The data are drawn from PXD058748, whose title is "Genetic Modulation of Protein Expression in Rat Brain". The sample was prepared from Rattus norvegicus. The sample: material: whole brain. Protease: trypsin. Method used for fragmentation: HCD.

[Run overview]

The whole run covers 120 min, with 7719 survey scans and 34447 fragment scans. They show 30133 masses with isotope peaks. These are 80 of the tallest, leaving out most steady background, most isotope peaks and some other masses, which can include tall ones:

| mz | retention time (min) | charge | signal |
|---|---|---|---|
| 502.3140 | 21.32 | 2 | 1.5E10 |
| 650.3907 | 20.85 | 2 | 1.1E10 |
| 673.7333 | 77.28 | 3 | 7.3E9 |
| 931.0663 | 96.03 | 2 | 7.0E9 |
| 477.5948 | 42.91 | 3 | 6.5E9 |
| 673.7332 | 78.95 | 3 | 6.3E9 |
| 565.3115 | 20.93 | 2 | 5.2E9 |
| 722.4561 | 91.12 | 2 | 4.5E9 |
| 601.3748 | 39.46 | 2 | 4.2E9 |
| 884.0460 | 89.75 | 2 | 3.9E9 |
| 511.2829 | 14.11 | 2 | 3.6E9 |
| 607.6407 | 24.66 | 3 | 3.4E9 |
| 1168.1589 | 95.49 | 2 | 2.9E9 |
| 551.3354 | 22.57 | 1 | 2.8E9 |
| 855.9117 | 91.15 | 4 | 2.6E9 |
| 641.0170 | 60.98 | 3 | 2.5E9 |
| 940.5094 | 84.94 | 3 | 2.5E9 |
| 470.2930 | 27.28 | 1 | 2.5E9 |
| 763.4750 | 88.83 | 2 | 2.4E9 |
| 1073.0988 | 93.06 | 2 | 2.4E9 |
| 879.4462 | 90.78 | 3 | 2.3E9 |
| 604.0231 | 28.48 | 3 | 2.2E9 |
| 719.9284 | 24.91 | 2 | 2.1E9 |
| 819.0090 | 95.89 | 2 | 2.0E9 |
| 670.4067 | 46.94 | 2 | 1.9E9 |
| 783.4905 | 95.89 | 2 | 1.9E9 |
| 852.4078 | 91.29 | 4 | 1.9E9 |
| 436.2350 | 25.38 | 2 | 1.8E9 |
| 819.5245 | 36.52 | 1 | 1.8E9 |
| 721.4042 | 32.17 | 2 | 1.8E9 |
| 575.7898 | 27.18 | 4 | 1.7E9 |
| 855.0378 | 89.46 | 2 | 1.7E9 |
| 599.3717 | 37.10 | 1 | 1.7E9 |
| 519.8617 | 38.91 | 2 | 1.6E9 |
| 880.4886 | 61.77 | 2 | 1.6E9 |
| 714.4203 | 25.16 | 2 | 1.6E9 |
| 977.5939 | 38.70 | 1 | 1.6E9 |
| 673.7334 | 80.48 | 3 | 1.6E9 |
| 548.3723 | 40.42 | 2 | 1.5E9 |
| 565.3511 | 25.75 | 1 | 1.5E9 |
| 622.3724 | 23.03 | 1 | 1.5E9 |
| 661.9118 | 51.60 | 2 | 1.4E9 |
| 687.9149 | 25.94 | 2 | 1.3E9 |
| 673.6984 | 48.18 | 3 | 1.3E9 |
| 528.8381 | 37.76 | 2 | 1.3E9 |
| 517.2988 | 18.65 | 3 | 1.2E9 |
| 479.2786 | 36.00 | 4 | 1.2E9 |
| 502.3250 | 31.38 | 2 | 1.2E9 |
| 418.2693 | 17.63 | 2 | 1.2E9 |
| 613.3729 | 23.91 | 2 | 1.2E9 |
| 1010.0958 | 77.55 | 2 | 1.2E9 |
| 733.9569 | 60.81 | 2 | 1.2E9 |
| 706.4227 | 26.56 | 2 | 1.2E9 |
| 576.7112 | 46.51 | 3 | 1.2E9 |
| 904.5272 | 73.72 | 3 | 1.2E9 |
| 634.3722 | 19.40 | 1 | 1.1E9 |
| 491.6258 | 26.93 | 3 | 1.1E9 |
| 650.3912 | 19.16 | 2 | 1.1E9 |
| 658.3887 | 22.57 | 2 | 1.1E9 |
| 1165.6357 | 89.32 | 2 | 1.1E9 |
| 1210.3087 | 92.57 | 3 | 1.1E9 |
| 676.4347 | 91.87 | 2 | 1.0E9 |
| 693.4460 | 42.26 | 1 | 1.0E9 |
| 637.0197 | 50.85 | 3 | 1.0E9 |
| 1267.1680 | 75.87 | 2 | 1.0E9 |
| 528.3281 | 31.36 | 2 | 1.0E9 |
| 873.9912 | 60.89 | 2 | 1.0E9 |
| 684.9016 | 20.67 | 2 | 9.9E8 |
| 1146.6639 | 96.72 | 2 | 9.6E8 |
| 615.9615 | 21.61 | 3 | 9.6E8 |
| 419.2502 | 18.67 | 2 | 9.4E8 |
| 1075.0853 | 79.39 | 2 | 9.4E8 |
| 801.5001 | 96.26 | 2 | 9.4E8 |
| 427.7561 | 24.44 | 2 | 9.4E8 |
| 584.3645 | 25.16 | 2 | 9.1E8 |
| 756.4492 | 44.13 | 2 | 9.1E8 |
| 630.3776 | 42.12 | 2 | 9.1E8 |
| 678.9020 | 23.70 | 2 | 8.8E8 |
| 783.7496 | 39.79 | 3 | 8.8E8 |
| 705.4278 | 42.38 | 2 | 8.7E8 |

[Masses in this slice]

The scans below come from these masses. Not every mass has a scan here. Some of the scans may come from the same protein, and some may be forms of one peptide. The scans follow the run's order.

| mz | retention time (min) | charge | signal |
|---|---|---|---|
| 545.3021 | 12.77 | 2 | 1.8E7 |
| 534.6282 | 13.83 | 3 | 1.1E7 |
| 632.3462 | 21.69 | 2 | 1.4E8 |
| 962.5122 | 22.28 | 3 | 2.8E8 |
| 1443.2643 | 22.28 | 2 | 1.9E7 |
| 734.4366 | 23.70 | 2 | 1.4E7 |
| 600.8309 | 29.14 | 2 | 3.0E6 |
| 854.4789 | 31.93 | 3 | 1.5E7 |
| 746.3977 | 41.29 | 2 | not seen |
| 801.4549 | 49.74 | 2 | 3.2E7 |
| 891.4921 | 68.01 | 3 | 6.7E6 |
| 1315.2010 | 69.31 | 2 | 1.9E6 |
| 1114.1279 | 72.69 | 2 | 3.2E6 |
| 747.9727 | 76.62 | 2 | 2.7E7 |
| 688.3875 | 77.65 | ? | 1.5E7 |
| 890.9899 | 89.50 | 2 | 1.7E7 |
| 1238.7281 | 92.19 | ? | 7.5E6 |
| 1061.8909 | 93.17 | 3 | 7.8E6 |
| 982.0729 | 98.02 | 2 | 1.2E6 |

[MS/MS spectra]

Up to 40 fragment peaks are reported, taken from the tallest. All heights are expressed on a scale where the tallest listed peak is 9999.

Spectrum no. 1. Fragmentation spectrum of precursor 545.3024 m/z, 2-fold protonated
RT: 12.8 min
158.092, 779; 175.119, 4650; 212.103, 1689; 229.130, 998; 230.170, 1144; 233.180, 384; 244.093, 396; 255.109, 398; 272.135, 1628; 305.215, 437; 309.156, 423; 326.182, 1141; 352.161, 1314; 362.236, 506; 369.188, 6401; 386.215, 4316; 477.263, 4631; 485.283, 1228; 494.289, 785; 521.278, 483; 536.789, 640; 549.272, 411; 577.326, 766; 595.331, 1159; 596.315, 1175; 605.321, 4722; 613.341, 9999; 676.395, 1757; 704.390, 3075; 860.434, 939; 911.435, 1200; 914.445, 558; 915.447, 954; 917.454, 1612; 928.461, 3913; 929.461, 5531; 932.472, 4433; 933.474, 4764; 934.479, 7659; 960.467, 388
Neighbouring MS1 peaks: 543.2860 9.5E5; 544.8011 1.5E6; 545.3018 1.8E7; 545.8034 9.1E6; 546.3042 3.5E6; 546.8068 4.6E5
Proposed sequence: [TMTpro]-GDQVPNR [highly likely, 95%]
Fragment annotation:
158.092	y1-NH3
175.119	y1
212.103	int(PN)
244.093	int(DQ)
272.135	y2-NH3
305.215	cleaved tag
362.236	b1
369.188	y3-NH3
386.215	y3
477.263	b2
485.283	y4
536.789	p-NH3^2
577.326	a3
596.315	y5-NH3
605.321	b3
613.341	y5
676.395	a4
704.390	b4

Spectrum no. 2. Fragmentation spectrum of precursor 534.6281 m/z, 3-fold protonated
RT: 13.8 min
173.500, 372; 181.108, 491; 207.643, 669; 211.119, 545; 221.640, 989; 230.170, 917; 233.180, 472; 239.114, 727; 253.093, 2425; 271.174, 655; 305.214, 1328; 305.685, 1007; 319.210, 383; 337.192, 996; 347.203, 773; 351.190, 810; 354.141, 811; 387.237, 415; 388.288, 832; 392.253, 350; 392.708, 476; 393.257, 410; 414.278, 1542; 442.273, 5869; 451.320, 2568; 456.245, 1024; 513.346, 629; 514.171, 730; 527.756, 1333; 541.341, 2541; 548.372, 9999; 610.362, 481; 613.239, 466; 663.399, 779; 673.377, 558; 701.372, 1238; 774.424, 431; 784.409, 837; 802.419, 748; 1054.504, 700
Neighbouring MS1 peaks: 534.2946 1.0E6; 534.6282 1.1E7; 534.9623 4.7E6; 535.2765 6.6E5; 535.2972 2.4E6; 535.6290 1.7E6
Proposed sequence: [TMTpro]-HVC[Carbamidomethyl]THDPK[TMTpro] [almost certain, 99%]
Fragment annotation:
211.119	int(TH-CO)
221.640	b1^2
239.114	int(TH)
253.093	int(HD)
271.174	b2^2
305.214	cleaved tag
351.190	b3^2
354.141	int(THD)
392.708	b4-H2O^2
414.278	a1
442.273	b1
451.320	y1
513.346	a2
514.171	int(C[Carbamidomethyl]THD)
527.756	b6^2
541.341	b2
548.372	y2
663.399	y3
673.377	a3
701.372	b3
774.424	a4
784.409	b4-H2O
802.419	b4
1054.504	b6

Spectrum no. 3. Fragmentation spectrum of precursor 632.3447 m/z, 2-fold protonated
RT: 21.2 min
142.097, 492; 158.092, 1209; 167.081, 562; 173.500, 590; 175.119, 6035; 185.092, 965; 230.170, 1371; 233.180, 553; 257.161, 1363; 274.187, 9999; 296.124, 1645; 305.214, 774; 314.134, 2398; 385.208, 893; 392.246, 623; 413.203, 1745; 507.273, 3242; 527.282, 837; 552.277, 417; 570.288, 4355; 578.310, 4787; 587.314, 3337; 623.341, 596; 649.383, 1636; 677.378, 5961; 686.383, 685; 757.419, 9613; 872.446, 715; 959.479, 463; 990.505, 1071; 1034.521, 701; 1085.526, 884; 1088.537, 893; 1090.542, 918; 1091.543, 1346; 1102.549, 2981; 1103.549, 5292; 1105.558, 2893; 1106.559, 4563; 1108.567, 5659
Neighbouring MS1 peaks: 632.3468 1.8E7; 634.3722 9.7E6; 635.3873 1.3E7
Proposed sequence: [TMTpro]-SDAVPSEVR [almost certain, 99%]
Fragment annotation:
158.092	y1-NH3
167.081	int(PS-H2O)
175.119	y1
185.092	int(PS)
257.161	y2-NH3
274.187	y2
296.124	int(PSE-H2O)
305.214	cleaved tag
314.134	int(PSE)
392.246	b1
413.203	int(VPSE)
507.273	b2
570.288	y5-NH3
578.310	b3
587.314	y5
623.341	p-H2O^2
649.383	a4
677.378	b4
686.383	y6
757.419	y7
872.446	y8
990.505	b7

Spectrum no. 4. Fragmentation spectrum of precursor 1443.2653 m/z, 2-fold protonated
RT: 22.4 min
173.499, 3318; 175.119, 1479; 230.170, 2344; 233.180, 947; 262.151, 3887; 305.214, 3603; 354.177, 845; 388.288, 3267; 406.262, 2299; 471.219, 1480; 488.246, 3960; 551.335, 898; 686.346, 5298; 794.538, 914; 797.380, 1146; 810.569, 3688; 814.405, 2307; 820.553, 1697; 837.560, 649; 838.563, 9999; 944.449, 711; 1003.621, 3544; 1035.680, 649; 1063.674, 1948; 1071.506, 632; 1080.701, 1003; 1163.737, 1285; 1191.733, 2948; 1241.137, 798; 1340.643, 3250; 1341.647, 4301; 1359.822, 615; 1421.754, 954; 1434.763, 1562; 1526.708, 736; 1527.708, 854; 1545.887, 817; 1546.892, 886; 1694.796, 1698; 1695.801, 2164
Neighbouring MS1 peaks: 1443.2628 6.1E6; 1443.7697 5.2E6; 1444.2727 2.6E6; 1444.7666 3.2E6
Proposed sequence: [TMTpro]-TK[TMTpro]PQQPAGEPATQEQPTPESR [almost certain, 99%]
Fragment annotation:
175.119	y1
262.151	y2
305.214	cleaved tag
354.177	int(PQQ)
406.262	b1
471.219	y4-NH3
488.246	y4
686.346	y6
797.380	y7-NH3
810.569	a2
814.405	y7
820.553	b2-H2O
838.563	b2
1035.680	a4
1063.674	b4
1071.506	y9
1163.737	a5
1191.733	b5
1340.643	y12
1341.647	y12+i
1359.822	b7
1434.763	p-NH3^2
1526.708	y14
1527.708	y14+i
1545.887	b9
1546.892	b9+i
1694.796	y16
1695.801	y16+i

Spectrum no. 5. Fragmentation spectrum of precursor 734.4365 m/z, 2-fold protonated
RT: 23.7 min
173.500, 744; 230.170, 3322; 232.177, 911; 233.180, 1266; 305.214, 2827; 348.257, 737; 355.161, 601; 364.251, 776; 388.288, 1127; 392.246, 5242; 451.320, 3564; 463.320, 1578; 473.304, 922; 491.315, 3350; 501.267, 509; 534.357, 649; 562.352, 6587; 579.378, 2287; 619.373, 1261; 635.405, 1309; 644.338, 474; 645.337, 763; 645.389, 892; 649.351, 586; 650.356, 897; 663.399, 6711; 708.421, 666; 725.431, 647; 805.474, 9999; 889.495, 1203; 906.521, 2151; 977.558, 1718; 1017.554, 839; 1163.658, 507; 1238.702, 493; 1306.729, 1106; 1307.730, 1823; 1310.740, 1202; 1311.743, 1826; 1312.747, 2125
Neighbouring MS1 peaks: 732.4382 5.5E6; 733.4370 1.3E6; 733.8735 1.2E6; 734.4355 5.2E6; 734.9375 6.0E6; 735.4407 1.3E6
Proposed sequence: [TMTpro]-SVATPEQK[TMTpro] [almost certain, 99%]
Fragment annotation:
305.214	cleaved tag
355.161	int(PEQ)
364.251	a1
392.246	b1
451.320	y1
463.320	a2
473.304	b2-H2O
491.315	b2
534.357	a3
562.352	b3
579.378	y2
635.405	a4
645.389	b4-H2O
663.399	b4
708.421	y3
725.431	p-H2O^2
805.474	y4
889.495	b6
906.521	y5
977.558	y6
1017.554	b7

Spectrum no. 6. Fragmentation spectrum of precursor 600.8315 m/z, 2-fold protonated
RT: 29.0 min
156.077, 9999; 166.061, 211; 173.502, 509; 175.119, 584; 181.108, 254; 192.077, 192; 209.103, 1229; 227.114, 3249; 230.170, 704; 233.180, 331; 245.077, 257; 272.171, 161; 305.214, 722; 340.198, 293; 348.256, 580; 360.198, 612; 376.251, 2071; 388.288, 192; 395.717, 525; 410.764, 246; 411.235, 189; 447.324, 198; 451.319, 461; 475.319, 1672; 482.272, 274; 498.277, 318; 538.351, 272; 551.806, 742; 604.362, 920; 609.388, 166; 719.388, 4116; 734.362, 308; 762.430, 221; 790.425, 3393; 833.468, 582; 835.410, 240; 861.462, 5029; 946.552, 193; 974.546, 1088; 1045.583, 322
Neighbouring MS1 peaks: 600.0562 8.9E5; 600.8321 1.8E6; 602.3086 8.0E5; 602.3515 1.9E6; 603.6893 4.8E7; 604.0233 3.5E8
Proposed sequence: [TMTpro]-AVEDAALAH [almost certain, 99%]
Fragment annotation:
156.077	y1
209.103	y2-H2O
227.114	y2
245.077	int(ED)
305.214	cleaved tag
340.198	y3
348.256	a1
376.251	b1
411.235	y4
447.324	a2
475.319	b2
482.272	y5
604.362	b3
719.388	b4
762.430	a5
790.425	b5
833.468	a6
861.462	b6
946.552	a7
974.546	b7
1045.583	b8

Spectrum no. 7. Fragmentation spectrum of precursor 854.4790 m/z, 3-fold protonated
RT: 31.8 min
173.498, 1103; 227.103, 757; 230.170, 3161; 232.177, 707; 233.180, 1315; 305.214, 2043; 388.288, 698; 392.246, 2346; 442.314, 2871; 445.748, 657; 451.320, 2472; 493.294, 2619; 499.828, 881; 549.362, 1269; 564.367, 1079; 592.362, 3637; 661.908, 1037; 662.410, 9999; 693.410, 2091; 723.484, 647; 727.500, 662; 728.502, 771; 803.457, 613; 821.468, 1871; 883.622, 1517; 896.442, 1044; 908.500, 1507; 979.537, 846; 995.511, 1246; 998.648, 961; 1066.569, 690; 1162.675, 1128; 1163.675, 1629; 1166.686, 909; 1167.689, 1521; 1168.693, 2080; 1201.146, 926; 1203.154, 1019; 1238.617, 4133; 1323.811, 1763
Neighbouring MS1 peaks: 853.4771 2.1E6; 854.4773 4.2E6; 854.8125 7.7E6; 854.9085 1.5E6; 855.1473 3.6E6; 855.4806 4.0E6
Proposed sequence: [TMTpro]-STVTQSASGDPEVDK[TMTpro]K[TMTpro] [almost certain, 99%]
Fragment annotation:
227.103	int(PE)
305.214	cleaved tag
392.246	b1
442.314	y2^2
451.320	y1
493.294	b2
499.828	y3^2
549.362	y4^2
564.367	a3
592.362	b3
662.410	y6^2
693.410	b4
803.457	b5-H2O
821.468	b5
883.622	y2
908.500	b6
979.537	b7
998.648	y3
1066.569	b8
1238.617	b10
1323.811	y6

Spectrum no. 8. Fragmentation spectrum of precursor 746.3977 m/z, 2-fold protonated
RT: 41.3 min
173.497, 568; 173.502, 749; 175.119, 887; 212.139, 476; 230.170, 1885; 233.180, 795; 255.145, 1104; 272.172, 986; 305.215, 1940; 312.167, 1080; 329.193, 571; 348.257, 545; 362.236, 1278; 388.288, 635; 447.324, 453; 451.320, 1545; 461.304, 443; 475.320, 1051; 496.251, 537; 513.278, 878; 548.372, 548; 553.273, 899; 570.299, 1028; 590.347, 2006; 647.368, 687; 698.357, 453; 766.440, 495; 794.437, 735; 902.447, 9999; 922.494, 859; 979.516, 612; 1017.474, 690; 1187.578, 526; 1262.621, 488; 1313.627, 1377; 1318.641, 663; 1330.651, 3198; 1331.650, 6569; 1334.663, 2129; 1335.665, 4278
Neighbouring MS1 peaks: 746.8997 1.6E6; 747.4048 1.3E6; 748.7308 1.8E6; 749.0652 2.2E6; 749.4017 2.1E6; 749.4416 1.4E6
Proposed sequence: [TMTpro]-GLDGFQGPSGPR [almost certain, 99%]
Fragment annotation:
175.119	y1
255.145	y2-NH3
272.172	y2
305.215	cleaved tag
312.167	y3-NH3
329.193	y3
362.236	b1
447.324	a2
475.320	b2
496.251	y5-NH3
513.278	y5
553.273	y6-NH3
570.299	y6
590.347	b3
647.368	b4
698.357	y7
766.440	a5
794.437	b5
902.447	y9
922.494	b6
979.516	b7
1017.474	y10

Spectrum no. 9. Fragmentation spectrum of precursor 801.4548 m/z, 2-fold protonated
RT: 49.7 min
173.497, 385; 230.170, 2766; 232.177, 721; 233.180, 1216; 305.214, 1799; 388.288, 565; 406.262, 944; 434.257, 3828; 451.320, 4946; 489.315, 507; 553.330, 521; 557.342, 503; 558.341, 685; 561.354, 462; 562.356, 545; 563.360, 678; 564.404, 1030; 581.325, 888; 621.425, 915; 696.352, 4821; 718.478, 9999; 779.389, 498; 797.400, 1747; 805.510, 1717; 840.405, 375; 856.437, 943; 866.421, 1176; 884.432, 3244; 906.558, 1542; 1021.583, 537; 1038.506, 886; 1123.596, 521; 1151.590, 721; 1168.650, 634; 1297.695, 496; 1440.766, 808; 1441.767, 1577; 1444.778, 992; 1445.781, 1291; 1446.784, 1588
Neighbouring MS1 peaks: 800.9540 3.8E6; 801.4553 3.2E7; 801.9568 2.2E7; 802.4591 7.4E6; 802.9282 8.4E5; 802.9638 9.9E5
Proposed sequence: [TMTpro]-EFDTSPGLK[TMTpro] [almost certain, 99%]
Fragment annotation:
305.214	cleaved tag
406.262	a1
434.257	b1
451.320	y1
553.330	a2
564.404	y2
581.325	b2
621.425	y3
696.352	b3
718.478	y4
779.389	b4-H2O
797.400	b4
805.510	y5
856.437	a5
866.421	b5-H2O
884.432	b5
906.558	y6
1021.583	y7
1038.506	b7
1123.596	a8
1151.590	b8
1168.650	y8

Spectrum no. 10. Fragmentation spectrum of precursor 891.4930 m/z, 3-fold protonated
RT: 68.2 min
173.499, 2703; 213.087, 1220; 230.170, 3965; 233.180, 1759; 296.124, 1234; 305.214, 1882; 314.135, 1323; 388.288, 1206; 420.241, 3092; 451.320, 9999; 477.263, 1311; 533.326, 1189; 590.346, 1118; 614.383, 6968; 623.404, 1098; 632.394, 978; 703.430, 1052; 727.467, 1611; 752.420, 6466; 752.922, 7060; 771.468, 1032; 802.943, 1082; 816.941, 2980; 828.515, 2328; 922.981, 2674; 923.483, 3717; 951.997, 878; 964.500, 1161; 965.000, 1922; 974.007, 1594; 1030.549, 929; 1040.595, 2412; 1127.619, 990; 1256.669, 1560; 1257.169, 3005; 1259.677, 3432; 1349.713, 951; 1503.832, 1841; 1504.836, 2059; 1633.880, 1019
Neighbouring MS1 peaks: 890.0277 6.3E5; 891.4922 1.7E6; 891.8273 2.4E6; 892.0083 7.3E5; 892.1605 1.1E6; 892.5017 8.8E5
Proposed sequence: [TMTpro]-DLVRPTITTSDEPDTLYK[TMTpro] [almost certain, 99%]
Fragment annotation:
213.087	int(PD)
296.124	int(PDT-H2O)
305.214	cleaved tag
314.135	int(PDT)
420.241	b1
451.320	y1
533.326	b2
614.383	y2
632.394	b3
727.467	y3
752.420	b11^2
752.922	b11^2+i
771.468	b4-NH3
816.941	b12^2
828.515	y4
922.981	b14^2
923.483	b14^2+i
964.500	b15-H2O^2
965.000	b15-NH3^2
1040.595	y6
1503.832	b11
1504.836	b11+i

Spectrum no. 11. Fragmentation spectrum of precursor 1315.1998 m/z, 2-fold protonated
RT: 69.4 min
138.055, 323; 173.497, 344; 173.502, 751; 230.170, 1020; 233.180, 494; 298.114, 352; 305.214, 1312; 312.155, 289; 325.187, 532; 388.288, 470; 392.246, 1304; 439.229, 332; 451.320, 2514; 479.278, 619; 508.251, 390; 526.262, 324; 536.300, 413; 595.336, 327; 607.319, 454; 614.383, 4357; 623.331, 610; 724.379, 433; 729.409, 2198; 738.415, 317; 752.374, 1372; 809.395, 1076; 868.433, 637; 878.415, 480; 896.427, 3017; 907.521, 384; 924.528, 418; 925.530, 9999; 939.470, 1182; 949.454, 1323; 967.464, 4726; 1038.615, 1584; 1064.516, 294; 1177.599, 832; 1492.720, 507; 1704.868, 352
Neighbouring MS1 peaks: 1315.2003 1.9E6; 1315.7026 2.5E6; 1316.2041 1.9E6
Proposed sequence: [TMTpro]-SSGSEGSAPINNSVIPVDYK[TMTpro] [almost certain, 99%]
Fragment annotation:
305.214	cleaved tag
312.155	int(PVD)
325.187	int(PIN)
392.246	b1
439.229	int(PINN)
451.320	y1
479.278	b2
526.262	int(PINNS)
536.300	b3
595.336	a4
614.383	y2
623.331	b4
724.379	a5
729.409	y3
752.374	b5
809.395	b6
868.433	a7
878.415	b7-H2O
896.427	b7
907.521	y5-H2O
925.530	y5
939.470	a8
949.454	b8-H2O
967.464	b8
1038.615	y6
1064.516	b9
1177.599	b10
1492.720	b13
1704.868	b15

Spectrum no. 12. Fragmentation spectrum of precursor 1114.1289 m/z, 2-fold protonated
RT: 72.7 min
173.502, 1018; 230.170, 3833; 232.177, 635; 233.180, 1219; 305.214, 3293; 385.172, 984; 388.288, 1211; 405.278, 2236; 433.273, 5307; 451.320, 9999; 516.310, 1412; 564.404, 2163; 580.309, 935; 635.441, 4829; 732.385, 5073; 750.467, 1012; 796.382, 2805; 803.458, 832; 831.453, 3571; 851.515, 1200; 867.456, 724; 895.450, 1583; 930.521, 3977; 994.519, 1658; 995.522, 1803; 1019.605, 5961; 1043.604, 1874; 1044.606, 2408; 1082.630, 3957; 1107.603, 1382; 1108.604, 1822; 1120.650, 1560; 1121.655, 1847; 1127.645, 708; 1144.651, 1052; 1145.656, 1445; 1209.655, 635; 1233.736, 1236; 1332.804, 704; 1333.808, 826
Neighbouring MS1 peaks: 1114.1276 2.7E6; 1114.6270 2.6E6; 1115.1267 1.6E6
Proposed sequence: [TMTpro]-QM[Oxidation]TDVVLTPATDALK[TMTpro] [almost certain, 99%]
Fragment annotation:
305.214	cleaved tag
385.172	int(PATD)
405.278	a1
433.273	b1
451.320	y1
516.310	b2-CH4SO
564.404	y2
580.309	b2
635.441	y3
732.385	b4-CH4SO
750.467	y4
796.382	b4
831.453	b5-CH4SO
851.515	y5
867.456	a5
895.450	b5
930.521	b6-CH4SO
994.519	b6
995.522	b6+i
1019.605	y7
1043.604	b7-CH4SO
1044.606	b7-CH4SO+i
1107.603	b7
1108.604	b7+i
1120.650	y8
1121.655	y8+i
1144.651	b8-CH4SO
1145.656	b8-CH4SO+i
1233.736	y9
1332.804	y10
1333.808	y10+i

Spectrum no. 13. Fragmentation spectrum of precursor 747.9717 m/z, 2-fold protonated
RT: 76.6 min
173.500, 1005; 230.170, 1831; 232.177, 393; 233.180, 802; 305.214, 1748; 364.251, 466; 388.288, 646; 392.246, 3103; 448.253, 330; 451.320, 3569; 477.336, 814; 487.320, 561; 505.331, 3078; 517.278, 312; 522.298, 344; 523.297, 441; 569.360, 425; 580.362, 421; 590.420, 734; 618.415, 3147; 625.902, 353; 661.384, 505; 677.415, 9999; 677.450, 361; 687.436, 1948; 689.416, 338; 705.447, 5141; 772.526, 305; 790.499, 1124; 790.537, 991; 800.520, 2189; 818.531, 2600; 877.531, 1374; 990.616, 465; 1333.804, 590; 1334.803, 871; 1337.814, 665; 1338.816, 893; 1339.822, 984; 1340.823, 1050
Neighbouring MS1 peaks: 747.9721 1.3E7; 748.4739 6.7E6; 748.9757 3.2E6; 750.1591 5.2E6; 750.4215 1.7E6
Proposed sequence: [TMTpro]-SLLSLPEK[TMTpro] [almost certain, 99%]
Fragment annotation:
305.214	cleaved tag
364.251	a1
392.246	b1
451.320	y1
477.336	a2
487.320	b2-H2O
505.331	b2
580.362	y2
590.420	a3
618.415	b3
677.415	y3
677.450	a4
687.436	b4-H2O
705.447	b4
790.499	y4
790.537	a5
800.520	b5-H2O
818.531	b5
877.531	y5
990.616	y6

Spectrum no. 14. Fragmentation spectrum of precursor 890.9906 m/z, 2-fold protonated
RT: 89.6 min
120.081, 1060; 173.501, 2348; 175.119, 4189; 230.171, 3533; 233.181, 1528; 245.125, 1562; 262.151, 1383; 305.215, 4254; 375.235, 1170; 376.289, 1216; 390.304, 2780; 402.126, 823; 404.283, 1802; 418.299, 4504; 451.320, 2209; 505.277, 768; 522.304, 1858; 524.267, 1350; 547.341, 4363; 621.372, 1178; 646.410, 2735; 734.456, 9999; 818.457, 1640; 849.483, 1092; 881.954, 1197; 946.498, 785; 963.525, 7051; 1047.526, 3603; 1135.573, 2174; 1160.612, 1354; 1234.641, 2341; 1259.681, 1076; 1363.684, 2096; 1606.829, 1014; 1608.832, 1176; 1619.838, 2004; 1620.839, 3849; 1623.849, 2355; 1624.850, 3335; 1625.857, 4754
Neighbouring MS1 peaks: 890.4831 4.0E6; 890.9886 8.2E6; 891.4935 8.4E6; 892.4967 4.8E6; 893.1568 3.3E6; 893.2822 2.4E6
Proposed sequence: [TMTpro]-LEVGDNDLVFISR [almost certain, 99%]
Fragment annotation:
120.081	imm. F
175.119	y1
245.125	y2-NH3
262.151	y2
305.215	cleaved tag
375.235	y3
390.304	a1
402.126	int(GDND)
418.299	b1
505.277	y4-NH3
522.304	y4
547.341	b2
621.372	y5
646.410	b3
734.456	y6
818.457	b5
849.483	y7
946.498	y8-NH3
963.525	y8
1047.526	b7
1135.573	y10
1160.612	b8
1234.641	y11
1259.681	b9
1363.684	y12

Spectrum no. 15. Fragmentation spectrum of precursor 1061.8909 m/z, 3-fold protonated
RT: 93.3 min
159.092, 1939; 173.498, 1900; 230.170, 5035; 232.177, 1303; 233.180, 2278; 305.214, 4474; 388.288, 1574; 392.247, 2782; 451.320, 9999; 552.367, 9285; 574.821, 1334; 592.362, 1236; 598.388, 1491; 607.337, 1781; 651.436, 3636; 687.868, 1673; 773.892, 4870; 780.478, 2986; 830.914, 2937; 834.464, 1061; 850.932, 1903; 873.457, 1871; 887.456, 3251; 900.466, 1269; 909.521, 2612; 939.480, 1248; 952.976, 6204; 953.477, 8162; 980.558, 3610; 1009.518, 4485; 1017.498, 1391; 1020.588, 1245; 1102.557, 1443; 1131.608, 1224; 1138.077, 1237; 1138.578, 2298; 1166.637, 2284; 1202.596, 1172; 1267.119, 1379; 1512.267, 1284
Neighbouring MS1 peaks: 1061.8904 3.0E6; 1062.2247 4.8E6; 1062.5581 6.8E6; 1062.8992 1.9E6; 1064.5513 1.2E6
Proposed sequence: [TMTpro]-SSQLNSARPEGDNIMIWAEEVTK[TMTpro] [almost certain, 99%]
Fragment annotation:
159.092	imm. W
305.214	cleaved tag
392.247	b1
451.320	y1
552.367	y2
574.821	b8^2
607.337	b3
651.436	y3
687.868	b10^2
773.892	b12^2
780.478	y4
830.914	b13^2
834.464	b5
887.456	b14^2
909.521	y5
952.976	b15^2
953.477	b15^2+i
980.558	y6
1009.518	b16^2
1102.557	b17^2
1131.608	b8-NH3
1138.077	b18^2
1138.578	b18^2+i
1166.637	y7
1202.596	b19^2
1267.119	b20^2

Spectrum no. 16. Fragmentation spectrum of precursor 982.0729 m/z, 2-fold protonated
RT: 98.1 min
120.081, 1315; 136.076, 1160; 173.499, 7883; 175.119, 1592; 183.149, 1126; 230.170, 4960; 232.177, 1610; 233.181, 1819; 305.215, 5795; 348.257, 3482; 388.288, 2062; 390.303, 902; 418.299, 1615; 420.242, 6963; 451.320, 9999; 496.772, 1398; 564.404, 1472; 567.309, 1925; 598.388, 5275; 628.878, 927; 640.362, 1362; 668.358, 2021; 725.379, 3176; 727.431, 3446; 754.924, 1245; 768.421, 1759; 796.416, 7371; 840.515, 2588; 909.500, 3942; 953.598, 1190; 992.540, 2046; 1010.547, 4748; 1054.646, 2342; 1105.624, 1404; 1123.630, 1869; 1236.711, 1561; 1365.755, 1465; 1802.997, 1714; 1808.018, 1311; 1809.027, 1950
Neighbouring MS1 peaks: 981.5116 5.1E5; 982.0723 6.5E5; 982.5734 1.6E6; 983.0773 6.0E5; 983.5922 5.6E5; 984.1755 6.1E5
Proposed sequence: [TMTpro]-DFTGAITLLEFK[TMTpro] [almost certain, 99%]
Fragment annotation:
120.081	imm. F
305.215	cleaved tag
420.242	b1
451.320	y1
567.309	b2
598.388	y2
640.362	a3
668.358	b3
725.379	b4
727.431	y3
768.421	a5
796.416	b5
840.515	y4
909.500	b6
953.598	y5
992.540	b7-H2O
1010.547	b7
1054.646	y6
1105.624	b8-H2O
1123.630	b8
1236.711	b9
1365.755	b10

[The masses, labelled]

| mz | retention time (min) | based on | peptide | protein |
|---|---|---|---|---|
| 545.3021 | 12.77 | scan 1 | [TMTpro]-GDQVPNR | Ccar1 |
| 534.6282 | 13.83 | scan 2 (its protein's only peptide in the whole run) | [TMTpro]-HVC[Carbamidomethyl]THDPK[TMTpro] | Plxna4 (rests on one peptide) |
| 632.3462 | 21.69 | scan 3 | [TMTpro]-SDAVPSEVR | Pde1c (or a close relative) |
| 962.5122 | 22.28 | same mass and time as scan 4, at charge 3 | [TMTpro]-TK[TMTpro]PQQPAGEPATQEQPTPESR | Rph3a |
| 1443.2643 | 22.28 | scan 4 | [TMTpro]-TK[TMTpro]PQQPAGEPATQEQPTPESR | Rph3a |
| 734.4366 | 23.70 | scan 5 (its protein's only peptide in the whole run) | [TMTpro]-SVATPEQK[TMTpro] | Ggt1 (rests on one peptide) |
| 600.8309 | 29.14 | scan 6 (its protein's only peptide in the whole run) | [TMTpro]-AVEDAALAH | Mapkapk2 (rests on one peptide) |
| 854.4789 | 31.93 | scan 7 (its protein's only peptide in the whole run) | [TMTpro]-STVTQSASGDPEVDK[TMTpro]K[TMTpro] | Eif2a (rests on one peptide) |
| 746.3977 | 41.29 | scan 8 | [TMTpro]-GLDGFQGPSGPR | Col4a2 |
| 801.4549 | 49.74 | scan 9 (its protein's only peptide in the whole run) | [TMTpro]-EFDTSPGLK[TMTpro] | Arfgef3 (rests on one peptide) |
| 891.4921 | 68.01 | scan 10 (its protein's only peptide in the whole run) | [TMTpro]-DLVRPTITTSDEPDTLYK[TMTpro] | Small ribosomal subunit protein uS10m (A6JIK8) (rests on one peptide) |
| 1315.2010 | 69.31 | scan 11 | [TMTpro]-SSGSEGSAPINNSVIPVDYK[TMTpro] | Pde1c |
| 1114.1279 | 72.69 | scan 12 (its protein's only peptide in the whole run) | [TMTpro]-QM[Oxidation]TDVVLTPATDALK[TMTpro] | Nup93 (rests on one peptide) |
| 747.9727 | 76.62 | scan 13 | [TMTpro]-SLLSLPEK[TMTpro] | Ccar1 |
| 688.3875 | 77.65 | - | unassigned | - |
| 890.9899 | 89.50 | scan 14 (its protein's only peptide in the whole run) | [TMTpro]-LEVGDNDLVFISR | Lingo3 (rests on one peptide) |
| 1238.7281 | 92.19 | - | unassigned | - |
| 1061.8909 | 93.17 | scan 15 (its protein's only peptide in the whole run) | [TMTpro]-SSQLNSARPEGDNIMIWAEEVTK[TMTpro] | Sh3glb1 (rests on one peptide) |
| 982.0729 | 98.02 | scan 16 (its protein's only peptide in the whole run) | [TMTpro]-DFTGAITLLEFK[TMTpro] | Ift56 (rests on one peptide) |

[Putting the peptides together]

- Scans 1 and 13: 2 peptides of Cell division cycle and apoptosis regulator protein 1 (Ccar1, D4A2P1). These scans cover residues 305-311 and 786-793 of its 1157 residues.
- Scans 3 and 11: 2 peptides of Dual specificity calcium/calmodulin-dependent 3',5'-cyclic nucleotide phosphodiesterase 1C (Pde1c, Q63421). These scans cover residues 155-163 and 545-564 of its 768 residues. 1 of the peptides could also come from a close relative.